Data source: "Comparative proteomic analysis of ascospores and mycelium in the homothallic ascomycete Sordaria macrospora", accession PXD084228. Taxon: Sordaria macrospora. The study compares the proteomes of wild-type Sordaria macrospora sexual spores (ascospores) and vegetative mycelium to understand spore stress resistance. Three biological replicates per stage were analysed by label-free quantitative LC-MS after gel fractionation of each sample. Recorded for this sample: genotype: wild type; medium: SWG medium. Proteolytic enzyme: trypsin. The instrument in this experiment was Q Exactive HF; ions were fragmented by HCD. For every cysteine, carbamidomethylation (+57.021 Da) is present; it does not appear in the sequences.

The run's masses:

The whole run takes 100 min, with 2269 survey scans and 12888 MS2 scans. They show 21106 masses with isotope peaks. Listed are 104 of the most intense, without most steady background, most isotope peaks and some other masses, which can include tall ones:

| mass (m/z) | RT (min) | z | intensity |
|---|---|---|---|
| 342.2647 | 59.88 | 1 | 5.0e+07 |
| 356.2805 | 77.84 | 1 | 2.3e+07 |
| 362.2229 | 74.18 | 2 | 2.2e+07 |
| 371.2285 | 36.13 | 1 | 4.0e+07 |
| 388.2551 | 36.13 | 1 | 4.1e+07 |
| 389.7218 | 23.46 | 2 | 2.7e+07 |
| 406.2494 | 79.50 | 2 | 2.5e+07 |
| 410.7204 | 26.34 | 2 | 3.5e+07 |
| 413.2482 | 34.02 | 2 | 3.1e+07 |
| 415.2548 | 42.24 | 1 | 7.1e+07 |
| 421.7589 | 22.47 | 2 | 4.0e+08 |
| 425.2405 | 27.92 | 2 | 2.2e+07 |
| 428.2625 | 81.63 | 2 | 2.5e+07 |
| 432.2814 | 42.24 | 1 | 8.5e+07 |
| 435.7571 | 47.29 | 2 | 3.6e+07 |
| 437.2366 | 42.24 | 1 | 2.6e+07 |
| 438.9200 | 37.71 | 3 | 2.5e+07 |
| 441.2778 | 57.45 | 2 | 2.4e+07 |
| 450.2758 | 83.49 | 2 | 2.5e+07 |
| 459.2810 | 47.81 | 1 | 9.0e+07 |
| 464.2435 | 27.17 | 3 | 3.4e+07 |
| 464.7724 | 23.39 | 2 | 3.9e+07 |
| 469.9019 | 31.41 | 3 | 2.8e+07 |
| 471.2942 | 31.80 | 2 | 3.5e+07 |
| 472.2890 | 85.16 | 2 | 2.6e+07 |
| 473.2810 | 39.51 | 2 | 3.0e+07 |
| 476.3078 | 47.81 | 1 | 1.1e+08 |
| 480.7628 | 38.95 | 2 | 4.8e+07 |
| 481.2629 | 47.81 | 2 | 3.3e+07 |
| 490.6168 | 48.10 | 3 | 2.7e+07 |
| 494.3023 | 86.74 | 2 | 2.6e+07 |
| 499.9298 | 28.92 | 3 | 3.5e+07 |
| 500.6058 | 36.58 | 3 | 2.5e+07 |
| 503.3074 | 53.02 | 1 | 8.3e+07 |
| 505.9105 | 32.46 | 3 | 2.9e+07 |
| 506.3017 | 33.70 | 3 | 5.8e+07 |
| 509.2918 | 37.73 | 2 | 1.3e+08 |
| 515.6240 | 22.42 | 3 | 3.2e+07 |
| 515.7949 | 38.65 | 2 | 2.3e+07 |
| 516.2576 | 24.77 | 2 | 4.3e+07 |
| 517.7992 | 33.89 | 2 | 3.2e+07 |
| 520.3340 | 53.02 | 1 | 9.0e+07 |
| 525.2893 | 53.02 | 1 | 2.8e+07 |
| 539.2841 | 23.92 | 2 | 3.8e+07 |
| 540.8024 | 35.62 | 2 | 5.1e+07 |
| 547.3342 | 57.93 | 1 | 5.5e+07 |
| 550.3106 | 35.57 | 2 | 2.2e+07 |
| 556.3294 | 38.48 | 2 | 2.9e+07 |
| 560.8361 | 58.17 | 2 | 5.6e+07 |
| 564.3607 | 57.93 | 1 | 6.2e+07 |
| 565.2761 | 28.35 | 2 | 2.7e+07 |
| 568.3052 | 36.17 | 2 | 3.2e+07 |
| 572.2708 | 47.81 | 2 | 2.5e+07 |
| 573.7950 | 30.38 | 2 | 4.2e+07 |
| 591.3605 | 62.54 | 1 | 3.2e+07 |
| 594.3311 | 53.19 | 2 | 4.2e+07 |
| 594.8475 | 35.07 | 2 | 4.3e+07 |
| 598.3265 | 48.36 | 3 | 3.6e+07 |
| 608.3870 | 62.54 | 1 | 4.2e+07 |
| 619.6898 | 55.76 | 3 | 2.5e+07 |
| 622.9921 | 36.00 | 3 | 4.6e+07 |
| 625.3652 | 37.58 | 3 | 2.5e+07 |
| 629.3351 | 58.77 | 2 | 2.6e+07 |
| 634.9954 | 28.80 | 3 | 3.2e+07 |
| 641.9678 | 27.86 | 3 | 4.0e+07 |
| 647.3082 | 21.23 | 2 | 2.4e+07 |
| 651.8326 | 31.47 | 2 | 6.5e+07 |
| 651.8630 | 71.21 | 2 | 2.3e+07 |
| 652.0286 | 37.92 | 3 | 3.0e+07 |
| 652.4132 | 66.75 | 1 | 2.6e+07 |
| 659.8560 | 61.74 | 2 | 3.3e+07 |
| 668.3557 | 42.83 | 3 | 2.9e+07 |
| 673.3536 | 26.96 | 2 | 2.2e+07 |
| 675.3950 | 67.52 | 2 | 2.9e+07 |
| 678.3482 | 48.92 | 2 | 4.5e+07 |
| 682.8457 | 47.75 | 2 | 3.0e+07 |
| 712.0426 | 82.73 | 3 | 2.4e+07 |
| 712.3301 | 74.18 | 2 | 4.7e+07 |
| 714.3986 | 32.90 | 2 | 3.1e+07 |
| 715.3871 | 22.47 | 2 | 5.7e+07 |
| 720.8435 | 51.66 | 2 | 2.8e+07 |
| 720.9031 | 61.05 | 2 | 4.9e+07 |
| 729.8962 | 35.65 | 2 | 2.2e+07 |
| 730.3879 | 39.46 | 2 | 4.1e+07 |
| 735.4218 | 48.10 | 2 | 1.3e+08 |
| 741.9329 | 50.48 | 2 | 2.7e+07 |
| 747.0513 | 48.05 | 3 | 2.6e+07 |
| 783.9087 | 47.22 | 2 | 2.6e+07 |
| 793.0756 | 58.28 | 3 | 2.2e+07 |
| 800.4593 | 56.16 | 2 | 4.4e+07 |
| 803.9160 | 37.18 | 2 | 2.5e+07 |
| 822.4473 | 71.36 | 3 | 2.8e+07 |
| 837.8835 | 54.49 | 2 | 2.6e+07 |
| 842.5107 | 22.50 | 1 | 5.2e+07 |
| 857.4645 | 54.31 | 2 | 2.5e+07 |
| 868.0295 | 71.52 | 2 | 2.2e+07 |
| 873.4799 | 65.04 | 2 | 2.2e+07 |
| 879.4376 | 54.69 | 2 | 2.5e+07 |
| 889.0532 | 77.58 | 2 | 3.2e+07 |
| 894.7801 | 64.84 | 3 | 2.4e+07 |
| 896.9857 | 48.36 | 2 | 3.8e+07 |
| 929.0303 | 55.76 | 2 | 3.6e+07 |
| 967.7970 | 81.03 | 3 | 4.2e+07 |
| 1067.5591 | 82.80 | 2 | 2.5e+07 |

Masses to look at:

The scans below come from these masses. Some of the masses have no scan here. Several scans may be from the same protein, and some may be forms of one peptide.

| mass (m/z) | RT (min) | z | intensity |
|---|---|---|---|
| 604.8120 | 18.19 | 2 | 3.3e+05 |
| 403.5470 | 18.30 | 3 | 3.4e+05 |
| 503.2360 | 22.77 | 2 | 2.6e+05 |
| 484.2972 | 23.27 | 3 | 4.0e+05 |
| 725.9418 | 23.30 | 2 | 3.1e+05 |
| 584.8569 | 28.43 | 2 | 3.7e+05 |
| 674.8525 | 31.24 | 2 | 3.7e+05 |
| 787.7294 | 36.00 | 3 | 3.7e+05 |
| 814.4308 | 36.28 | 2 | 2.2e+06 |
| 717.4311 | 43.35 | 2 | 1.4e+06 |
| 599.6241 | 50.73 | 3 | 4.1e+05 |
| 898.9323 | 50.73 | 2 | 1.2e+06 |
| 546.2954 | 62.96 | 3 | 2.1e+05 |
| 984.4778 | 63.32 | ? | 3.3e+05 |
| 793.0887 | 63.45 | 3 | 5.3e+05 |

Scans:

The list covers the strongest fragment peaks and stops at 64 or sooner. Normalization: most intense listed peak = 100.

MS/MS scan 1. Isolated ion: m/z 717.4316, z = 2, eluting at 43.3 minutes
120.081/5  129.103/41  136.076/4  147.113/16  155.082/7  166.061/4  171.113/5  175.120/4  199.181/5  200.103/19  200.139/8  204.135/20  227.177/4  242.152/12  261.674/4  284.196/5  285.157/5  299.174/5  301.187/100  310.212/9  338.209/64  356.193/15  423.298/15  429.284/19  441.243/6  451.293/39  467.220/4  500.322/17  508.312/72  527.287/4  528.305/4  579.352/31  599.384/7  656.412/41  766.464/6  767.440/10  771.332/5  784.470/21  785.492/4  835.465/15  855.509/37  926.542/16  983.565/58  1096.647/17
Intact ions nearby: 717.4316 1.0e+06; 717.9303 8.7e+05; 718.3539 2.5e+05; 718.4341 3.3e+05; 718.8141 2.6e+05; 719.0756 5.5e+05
Peaks accounted for: y1 +K (147.113); y2 +G (204.135); y3 +P (301.187); y4 +K (429.284); y5 +A (500.322); y6 +V (599.384); y7 +G (656.412); y8 +Q (784.470); y9 +A (855.509); y10 +A (926.542); y11 +G (983.565); y12 +L (1096.647); b3 +(pyro)-QII (338.209); b4 +L (451.293); b5 +G (508.312); b6 +A (579.352); b9 +AQG (835.465); y1-18 (129.103); y8-17 (767.440); a3 (310.212); a4 (423.298); int PG (155.082); int LG (171.113); int II-28 (199.181); int AQ (200.103); int AK (200.139); int II (227.177); int LGA (242.152); int ILG (284.196); int QGV (285.157); int AQGV (356.193)
Top candidate: (pyro)-QIILGAAQGVAKPGK - 99%

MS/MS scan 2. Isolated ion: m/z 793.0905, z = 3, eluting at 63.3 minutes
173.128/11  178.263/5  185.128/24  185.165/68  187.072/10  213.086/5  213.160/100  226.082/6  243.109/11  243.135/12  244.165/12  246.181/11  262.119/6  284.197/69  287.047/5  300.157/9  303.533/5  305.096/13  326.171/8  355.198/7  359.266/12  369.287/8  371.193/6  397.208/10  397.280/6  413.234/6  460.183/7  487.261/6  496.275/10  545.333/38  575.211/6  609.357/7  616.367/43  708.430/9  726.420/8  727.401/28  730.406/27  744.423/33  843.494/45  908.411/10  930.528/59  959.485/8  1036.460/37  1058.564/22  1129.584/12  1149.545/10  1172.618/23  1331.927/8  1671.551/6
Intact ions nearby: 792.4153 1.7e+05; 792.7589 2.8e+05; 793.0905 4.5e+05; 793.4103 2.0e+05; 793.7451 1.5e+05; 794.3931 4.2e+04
Peaks accounted for: y2 +VK (246.181); y3 +L (359.266); y5 +GE (545.333); y6 +A (616.367); y7 +Q (744.423); y8 +V (843.494); y9 +S (930.528); y11 +NQ (1172.618); b2 +VL (213.160); b3 +A (284.197); b4 +I (397.280); y7-18 (726.420); y7-17 (727.401); y22-18^2 (1129.584); b6-18 (609.357); b7-18 (708.430); a2 (185.165); a4 (369.287); int LA (185.128); int AD (187.072); int NQ (243.109); int IE (243.135); int FN (262.119); int GEL (300.157); int AGEL (371.193)
Top candidate: VLAIETVGADSFNQSVQAGELVK isolated at M+2 - 99%

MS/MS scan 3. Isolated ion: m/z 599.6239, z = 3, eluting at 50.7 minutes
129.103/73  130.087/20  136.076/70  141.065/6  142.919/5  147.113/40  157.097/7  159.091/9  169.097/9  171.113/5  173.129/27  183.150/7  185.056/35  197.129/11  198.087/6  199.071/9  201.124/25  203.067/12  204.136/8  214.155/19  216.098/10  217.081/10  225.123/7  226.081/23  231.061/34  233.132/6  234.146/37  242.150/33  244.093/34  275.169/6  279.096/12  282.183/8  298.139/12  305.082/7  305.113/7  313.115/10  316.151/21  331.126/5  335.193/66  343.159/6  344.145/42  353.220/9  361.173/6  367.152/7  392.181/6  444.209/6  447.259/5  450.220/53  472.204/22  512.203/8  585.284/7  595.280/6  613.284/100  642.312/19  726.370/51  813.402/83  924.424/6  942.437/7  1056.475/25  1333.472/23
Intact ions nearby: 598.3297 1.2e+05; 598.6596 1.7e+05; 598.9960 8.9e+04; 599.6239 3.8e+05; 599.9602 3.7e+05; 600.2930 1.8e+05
Peaks accounted for: y1 +K (147.113); y2 +S (234.146); y3 +T (335.193); y4 +D (450.220); y5 +Y (613.284); y6 +L (726.370); y7 +S (813.402); y8 +E (942.437); y9 +N (1056.475); b2 +DD (231.061); b3 +I (344.145); b4 +Q (472.204); b5 +L (585.284); b6 +G (642.312); y1-18 (129.103); y1-17 (130.087); y5-18 (595.280); y5-18^2 (298.139); y8-18 (924.424); a2 (203.067); a3 (316.151); a4 (444.209); int GV (157.097); int LG (171.113); int SL-28 (173.129); int ES-18 (199.071); int SL (201.124); int IQ-28 (214.155); int NE-28 (216.098); int ES (217.081); int NE-18 (226.081); int IQ (242.150); int NE (244.093); int YD (279.096); int NES-18 (313.115); int NES (331.126); int LYD (392.181); Y immonium (136.076)
Top candidate: DDIQLGVNESLYDTSK - 99%

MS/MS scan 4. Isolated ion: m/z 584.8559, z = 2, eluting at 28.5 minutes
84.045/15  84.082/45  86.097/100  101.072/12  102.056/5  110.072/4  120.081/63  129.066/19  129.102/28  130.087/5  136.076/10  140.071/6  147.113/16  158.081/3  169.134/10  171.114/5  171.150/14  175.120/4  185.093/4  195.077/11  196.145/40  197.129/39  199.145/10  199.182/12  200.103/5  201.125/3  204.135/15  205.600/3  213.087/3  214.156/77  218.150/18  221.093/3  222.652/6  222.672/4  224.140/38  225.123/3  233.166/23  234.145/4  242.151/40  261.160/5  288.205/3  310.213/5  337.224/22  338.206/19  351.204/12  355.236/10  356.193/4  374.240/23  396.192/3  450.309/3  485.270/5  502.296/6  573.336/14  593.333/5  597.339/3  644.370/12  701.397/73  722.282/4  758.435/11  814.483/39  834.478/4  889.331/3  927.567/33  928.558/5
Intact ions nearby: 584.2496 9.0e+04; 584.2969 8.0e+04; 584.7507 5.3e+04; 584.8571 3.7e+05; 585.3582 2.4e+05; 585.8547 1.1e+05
Peaks accounted for: y1 +K (147.113); y2 +A (218.150); y4 +GV (374.240); y5 +Q (502.296); y6 +A (573.336); y7 +A (644.370); y8 +G (701.397); y8^2 (351.204); y9 +L (814.483); y10 +I (927.567); b2 +QI (242.151); b3 +I (355.236); y1-18 (129.102); y1-17 (130.087); y2-17 (201.125); y5-17 (485.270); b2-18 (224.140); b2-17 (225.123); b3-18 (337.224); b3-17 (338.206); b4-18 (450.309); b9-18 (834.478); a1 (101.072); a2 (214.156); int GA (129.066); int LG (171.114); int AQ (200.103); int AQGV (356.193); Q-17 immonium (84.045); K-17 immonium (84.082); L/I immonium (86.097)
Top candidate: QIILGAAQGVAK - 99%

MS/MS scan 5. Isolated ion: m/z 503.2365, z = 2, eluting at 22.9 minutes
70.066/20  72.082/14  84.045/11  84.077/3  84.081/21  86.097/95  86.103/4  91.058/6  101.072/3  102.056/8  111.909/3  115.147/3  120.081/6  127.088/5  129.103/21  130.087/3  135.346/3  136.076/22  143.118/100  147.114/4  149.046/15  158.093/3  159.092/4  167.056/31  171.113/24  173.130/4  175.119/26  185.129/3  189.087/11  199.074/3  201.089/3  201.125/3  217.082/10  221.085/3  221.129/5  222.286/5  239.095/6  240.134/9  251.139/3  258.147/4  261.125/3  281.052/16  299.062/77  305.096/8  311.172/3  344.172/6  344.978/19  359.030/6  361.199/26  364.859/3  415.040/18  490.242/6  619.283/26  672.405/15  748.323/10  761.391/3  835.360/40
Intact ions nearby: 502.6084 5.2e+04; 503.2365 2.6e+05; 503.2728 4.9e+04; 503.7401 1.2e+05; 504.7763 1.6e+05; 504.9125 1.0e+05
Peaks accounted for: y1 +R (175.119); y2 +W (361.199); y3 +E (490.242); y4 +E (619.283); y5 +E (748.323); y6 +S (835.360); b2 +GL (171.113); b3 +S (258.147); y1-17 (158.093); y2-17 (344.172); b3-18 (240.134); a2 (143.118); int LS-28 (173.130); int SE-28 (189.087); int SE-18 (199.074); int LS (201.125); int SE (217.082); E-18 immonium (84.045); L/I immonium (86.097); E immonium (102.056); W immonium (159.092)
Top candidate: GLSEEEWR - 99%

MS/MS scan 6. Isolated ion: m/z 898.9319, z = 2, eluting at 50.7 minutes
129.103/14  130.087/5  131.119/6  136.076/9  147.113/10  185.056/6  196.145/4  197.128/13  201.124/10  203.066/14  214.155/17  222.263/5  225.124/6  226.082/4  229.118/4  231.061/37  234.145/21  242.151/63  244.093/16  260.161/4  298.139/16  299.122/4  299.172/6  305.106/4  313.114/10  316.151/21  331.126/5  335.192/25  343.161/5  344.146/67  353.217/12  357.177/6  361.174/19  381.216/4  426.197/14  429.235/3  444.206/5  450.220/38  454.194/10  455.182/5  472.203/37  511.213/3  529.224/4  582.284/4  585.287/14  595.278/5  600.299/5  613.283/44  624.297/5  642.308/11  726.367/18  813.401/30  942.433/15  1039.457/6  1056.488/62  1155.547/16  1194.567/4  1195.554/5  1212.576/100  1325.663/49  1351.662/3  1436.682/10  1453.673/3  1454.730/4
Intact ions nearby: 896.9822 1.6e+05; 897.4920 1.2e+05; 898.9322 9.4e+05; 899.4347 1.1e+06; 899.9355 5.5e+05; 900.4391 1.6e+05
Same neutral mass as scan 3, at another charge and at about the same time. The peaks in common include scan 3's y2, y3, y4, y5, y6, y7, y8 and y9.
Peaks accounted for: y1 +K (147.113); y2 +S (234.145); y3 +T (335.192); y4 +D (450.220); y5 +Y (613.283); y6 +L (726.367); y7 +S (813.401); y8 +E (942.433); y9 +N (1056.488); y10 +V (1155.547); y11 +G (1212.576); y12 +L (1325.663); b2 +DD (231.061); b3 +I (344.146); b4 +Q (472.203); b5 +L (585.287); b6 +G (642.308); y1-18 (129.103); y1-17 (130.087); y5-18 (595.278); y9-17 (1039.457); y11-18 (1194.567); y11-17 (1195.554); y13-17 (1436.682); b4-18 (454.194); b4-17 (455.182); b6-18 (624.297); a2 (203.066); a3 (316.151); a4 (444.206); int SL (201.124); int IQ-28 (214.155); int NE-18 (226.082); int DI (229.118); int IQ (242.151); int NE (244.093); int QLG (299.172); int NES-18 (313.114); int NES (331.126); int VNE (343.161); int DIQ (357.177); Y immonium (136.076)
Top candidate: DDIQLGVNESLYDTSK - 99%

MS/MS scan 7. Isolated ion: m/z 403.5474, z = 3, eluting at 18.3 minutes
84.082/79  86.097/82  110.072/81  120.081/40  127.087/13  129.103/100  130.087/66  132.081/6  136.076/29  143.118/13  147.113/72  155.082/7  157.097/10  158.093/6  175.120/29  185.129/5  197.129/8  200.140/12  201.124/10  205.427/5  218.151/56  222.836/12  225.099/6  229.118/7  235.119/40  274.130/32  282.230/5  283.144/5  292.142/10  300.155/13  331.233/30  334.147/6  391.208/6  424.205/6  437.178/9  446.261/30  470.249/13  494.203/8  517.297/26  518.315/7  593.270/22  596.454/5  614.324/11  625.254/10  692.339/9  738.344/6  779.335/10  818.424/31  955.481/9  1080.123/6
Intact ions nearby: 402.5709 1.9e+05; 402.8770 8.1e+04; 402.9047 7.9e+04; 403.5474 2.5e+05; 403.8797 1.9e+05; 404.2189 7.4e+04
Peaks accounted for: y1 +K (147.113); y2 +A (218.151); y3 +L (331.233); y4 +D (446.261); y5 +A (517.297); y8 +SDV (818.424); y9 +H (955.481); b2 +VG (157.097); b4 +PH (391.208); b6 +SD (593.270); b7 +V (692.339); y1-17 (130.087); y2-18 (200.140); y2-17 (201.124); a2 (129.103); int GP-28 (127.087); int GP (155.082); int LA (185.129); int HS (225.099); int DL (229.118); int PH (235.119); int GPH (292.142); int ADL (300.155); int PHSD (437.178); K-17 immonium (84.082); L/I immonium (86.097); H immonium (110.072)
Top candidate: VGPHSDVADLAK - 99%

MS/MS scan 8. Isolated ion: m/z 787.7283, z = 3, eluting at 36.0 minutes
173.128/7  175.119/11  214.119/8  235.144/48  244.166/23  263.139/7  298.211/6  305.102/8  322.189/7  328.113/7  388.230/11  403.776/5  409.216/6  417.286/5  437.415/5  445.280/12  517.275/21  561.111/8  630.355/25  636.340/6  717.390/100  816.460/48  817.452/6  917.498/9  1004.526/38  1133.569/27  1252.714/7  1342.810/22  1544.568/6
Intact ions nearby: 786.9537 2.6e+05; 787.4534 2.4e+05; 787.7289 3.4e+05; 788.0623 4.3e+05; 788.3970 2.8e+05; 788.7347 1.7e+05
Peaks accounted for: y1 +R (175.119); y3 +NV (388.230); y4 +E (517.275); y5 +L (630.355); y6 +S (717.390); y7 +V (816.460); y8 +T (917.498); y9 +S (1004.526); y10 +E (1133.569); b2 +YV (263.139); a2 (235.144); int NV (214.119); int GTLH (409.216)
Top candidate: YVGTLHNINSEESTVSLENVR - 99%

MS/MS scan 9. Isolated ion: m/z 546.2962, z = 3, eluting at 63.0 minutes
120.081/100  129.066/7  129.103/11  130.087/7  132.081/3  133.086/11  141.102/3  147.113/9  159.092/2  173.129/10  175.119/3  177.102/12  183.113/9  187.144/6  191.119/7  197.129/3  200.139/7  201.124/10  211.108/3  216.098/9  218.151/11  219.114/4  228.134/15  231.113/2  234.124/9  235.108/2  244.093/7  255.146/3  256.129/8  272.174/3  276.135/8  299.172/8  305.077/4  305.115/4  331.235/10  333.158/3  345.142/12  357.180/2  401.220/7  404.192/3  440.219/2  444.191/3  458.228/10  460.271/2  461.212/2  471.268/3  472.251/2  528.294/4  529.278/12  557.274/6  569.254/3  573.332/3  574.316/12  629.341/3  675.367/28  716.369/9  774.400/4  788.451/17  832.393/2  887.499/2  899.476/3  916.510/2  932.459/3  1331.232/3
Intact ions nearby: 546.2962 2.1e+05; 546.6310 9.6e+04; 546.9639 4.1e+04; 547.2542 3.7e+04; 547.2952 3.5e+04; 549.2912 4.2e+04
Peaks accounted for: y1 +K (147.113); y2 +A (218.151); y3 +L (331.235); y4 +E (460.271); y5 +N (574.316); y6 +T (675.367); y7 +I (788.451); y8 +Q (916.510); b2 +LN (228.134); b3 +A (299.172); y1-18 (129.103); y1-17 (130.087); y2-17 (201.124); y8-17 (899.476); b2-17 (211.108); b6-17 (557.274); b8-17 (832.393); a2 (200.139); int AG (129.066); int AF-28 (191.119); int TN (216.098); int AF (219.114); int NE (244.093); int FQ (276.135); int NAF (333.158); int TNE (345.142); int NEL (357.180); int NAFA (404.192); int ITNE (458.228); F immonium (120.081)
Top candidate: LNAFAGFQITNELAK - 99%

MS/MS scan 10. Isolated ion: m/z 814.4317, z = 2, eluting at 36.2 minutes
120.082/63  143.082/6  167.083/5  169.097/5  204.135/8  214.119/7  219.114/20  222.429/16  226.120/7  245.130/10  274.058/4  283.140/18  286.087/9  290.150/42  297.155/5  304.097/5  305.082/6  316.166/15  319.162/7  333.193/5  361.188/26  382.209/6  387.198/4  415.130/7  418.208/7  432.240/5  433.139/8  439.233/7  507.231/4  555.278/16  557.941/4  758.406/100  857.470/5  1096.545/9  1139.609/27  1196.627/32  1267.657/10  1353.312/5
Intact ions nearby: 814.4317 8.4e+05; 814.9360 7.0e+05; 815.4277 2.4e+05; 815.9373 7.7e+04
Peaks accounted for: y2 +GK (204.135); y3 +D (319.162); y4 +L (432.240); y7 +PQT (758.406); y8 +V (857.470); y11 +PGQ (1139.609); y13 +AG (1267.657); b2 +AA (143.082); b3 +F (290.150); b4 +A (361.188); a4 (333.193); int AF (219.114); int PQ (226.120); int PGQ (283.140); int AAGP (297.155); int PGQV (382.209); int PQTLD (555.278); F immonium (120.082)
Top candidate: AAFAAGPGQVPQTLDGK - 99%

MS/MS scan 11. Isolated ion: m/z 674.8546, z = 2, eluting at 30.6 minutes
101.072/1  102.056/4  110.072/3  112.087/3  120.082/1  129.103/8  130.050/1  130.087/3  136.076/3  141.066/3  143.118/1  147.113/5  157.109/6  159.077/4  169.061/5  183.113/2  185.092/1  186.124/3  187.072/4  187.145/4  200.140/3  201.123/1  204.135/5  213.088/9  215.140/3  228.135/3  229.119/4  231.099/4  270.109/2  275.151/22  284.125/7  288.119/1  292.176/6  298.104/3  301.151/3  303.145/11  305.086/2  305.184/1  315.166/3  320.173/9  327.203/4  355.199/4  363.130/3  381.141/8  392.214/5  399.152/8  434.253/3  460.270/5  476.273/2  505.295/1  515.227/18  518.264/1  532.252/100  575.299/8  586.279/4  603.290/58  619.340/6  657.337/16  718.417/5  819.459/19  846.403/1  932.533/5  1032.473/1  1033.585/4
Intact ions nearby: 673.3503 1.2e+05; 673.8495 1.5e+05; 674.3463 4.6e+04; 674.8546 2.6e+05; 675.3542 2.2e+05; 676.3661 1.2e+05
Peaks accounted for: y1 +K (147.113); y3 +GT (305.184); y4 +S (392.214); y5 +L (505.295); y6 +N (619.340); y7 +V (718.417); y8 +T (819.459); y9 +I (932.533); y10 +T (1033.585); b2 +EG (187.072); y1-18 (129.103); y1-17 (130.087); b2-18 (169.061); b3-18 (298.104); b4-18 (399.152); a1 (102.056); a2 (159.077); a3 (288.119)
Top candidate: EGETITVNLSGTK - 98%

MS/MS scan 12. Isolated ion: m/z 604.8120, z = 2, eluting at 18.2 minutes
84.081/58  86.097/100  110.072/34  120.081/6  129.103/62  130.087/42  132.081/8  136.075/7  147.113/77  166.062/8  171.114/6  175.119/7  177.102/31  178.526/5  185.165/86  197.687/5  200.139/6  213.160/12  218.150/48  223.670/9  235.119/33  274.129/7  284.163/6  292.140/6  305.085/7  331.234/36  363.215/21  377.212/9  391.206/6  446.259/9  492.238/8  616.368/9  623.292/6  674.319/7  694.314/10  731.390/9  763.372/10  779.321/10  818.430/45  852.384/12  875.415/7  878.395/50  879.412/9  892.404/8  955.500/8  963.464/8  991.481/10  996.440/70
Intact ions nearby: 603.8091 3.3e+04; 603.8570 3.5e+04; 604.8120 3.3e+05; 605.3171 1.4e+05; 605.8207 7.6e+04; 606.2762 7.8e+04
Same neutral mass as scan 7, in a different charge state and at about the same time. Shared peaks include that scan's b4, y1, y2, y3, y4, y8 and y9.
Peaks accounted for: y1 +K (147.113); y2 +A (218.150); y3 +L (331.234); y4 +D (446.259); y6 +VA (616.368); y7 +D (731.390); y8 +S (818.430); y9 +H (955.500); b4 (391.206); b8 (763.372); b9 +D (878.395); b10 +L (991.481); y1-17 (130.087); y2-18 (200.139); b7-18 (674.319); a2 (129.103); a4 (363.215); int VA (171.114); int PH (235.119); int GPH (292.140); K-17 immonium (84.081); L/I immonium (86.097); H immonium (110.072)
Top candidate: VGPHSDVADLAK - 90%

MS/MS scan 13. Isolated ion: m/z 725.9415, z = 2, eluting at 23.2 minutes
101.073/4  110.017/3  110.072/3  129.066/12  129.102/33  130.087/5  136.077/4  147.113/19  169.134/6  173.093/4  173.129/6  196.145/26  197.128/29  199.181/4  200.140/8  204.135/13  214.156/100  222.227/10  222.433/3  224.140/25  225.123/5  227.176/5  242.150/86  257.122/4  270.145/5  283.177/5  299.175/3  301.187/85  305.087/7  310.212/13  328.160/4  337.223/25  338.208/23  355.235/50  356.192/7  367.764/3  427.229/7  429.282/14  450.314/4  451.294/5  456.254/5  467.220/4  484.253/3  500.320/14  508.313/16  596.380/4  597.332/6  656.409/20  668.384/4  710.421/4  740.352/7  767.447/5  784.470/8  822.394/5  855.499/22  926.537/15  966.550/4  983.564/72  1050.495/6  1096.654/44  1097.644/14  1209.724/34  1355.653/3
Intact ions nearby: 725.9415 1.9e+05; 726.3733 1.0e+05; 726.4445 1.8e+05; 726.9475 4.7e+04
Against scan 1, this peptide measures about 17.02 Da heavier. Shared peaks include that scan's y4, y5, y7, y8, y9, y10, y11 and y12. Shifted by that mass: scan 1's b3 to 355.235, b6 to 596.380.
Peaks accounted for: y1 +K (147.113); y2 +G (204.135); y3 +P (301.187); y4 +K (429.282); y5 +A (500.320); y7 +GV (656.409); y8 +Q (784.470); y9 +A (855.499); y10 +A (926.537); y11 +G (983.564); y12 +L (1096.654); y13 +I (1209.724); b2 +QI (242.150); b3 +I (355.235); b6 +LGA (596.380); y1-18 (129.102); y1-17 (130.087); y3-18 (283.177); y8-17 (767.447); b2-18 (224.140); b2-17 (225.123); b3-18 (337.223); b3-17 (338.208); b4-17 (451.294); b5-17 (508.313); a2 (214.156); int GA (129.066); int II-28 (199.181); int AK (200.140); int II (227.176); int AQG (257.122); int GAAQ (328.160); int AQGV (356.192)
Top candidate: QIILGAAQGVAKPGK - 99%

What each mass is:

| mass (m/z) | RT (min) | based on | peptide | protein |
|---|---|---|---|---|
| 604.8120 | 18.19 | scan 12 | VGPHSDVADLAK | Ornithine carbamoyltransferase, mitochondrial (A0A8S8ZQK0) |
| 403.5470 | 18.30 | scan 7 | VGPHSDVADLAK | Ornithine carbamoyltransferase, mitochondrial (A0A8S8ZQK0) |
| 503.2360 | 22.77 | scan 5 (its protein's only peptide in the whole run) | GLSEEEWR | L-serine ammonia-lyase (A0A8S9A864) (rests on one peptide) |
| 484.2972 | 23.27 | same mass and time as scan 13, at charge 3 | QIILGAAQGVAKPGK | Ornithine carbamoyltransferase, mitochondrial (A0A8S8ZQK0) |
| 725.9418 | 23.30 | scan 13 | QIILGAAQGVAKPGK | Ornithine carbamoyltransferase, mitochondrial (A0A8S8ZQK0) |
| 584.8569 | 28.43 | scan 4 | QIILGAAQGVAK | Ornithine carbamoyltransferase, mitochondrial (A0A8S8ZQK0) |
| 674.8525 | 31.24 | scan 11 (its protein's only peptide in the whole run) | EGETITVNLSGTK | NECAP PHear domain-containing protein (A0A8S9A892) (rests on one peptide) |
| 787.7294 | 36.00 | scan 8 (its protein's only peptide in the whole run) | YVGTLHNINSEESTVSLENVR | Uncharacterized protein (A0A8S8ZPA0) (rests on one peptide) |
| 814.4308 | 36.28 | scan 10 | AAFAAGPGQVPQTLDGK | Ornithine carbamoyltransferase, mitochondrial (A0A8S8ZQK0) |
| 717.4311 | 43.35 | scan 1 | (pyro)-QIILGAAQGVAKPGK | Ornithine carbamoyltransferase, mitochondrial (A0A8S8ZQK0) |
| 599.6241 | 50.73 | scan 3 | DDIQLGVNESLYDTSK | Ornithine carbamoyltransferase, mitochondrial (A0A8S8ZQK0) |
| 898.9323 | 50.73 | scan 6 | DDIQLGVNESLYDTSK | Ornithine carbamoyltransferase, mitochondrial (A0A8S8ZQK0) |
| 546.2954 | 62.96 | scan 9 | LNAFAGFQITNELAK | Ornithine carbamoyltransferase, mitochondrial (A0A8S8ZQK0) |
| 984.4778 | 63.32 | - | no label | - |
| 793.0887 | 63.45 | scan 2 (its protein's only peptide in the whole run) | VLAIETVGADSFNQSVQAGELVK isolated at M+2 | L-serine ammonia-lyase (A0A8S9A864) (rests on one peptide) |

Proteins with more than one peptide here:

- Scans 1, 3, 4, 6, 7, 9, 10, 12 and 13: 6 peptides of Ornithine carbamoyltransferase, mitochondrial (SMACR_02389, A0A8S8ZQK0). These scans cover residues 61-77, 115-130, 143-154, 241-255 and 290-304 of its 363 residues.
- Scans 2 and 5: 2 peptides of L-serine ammonia-lyase (SMACR_02611, A0A8S9A864). These scans cover residues 234-256 and 336-343 of its 376 residues.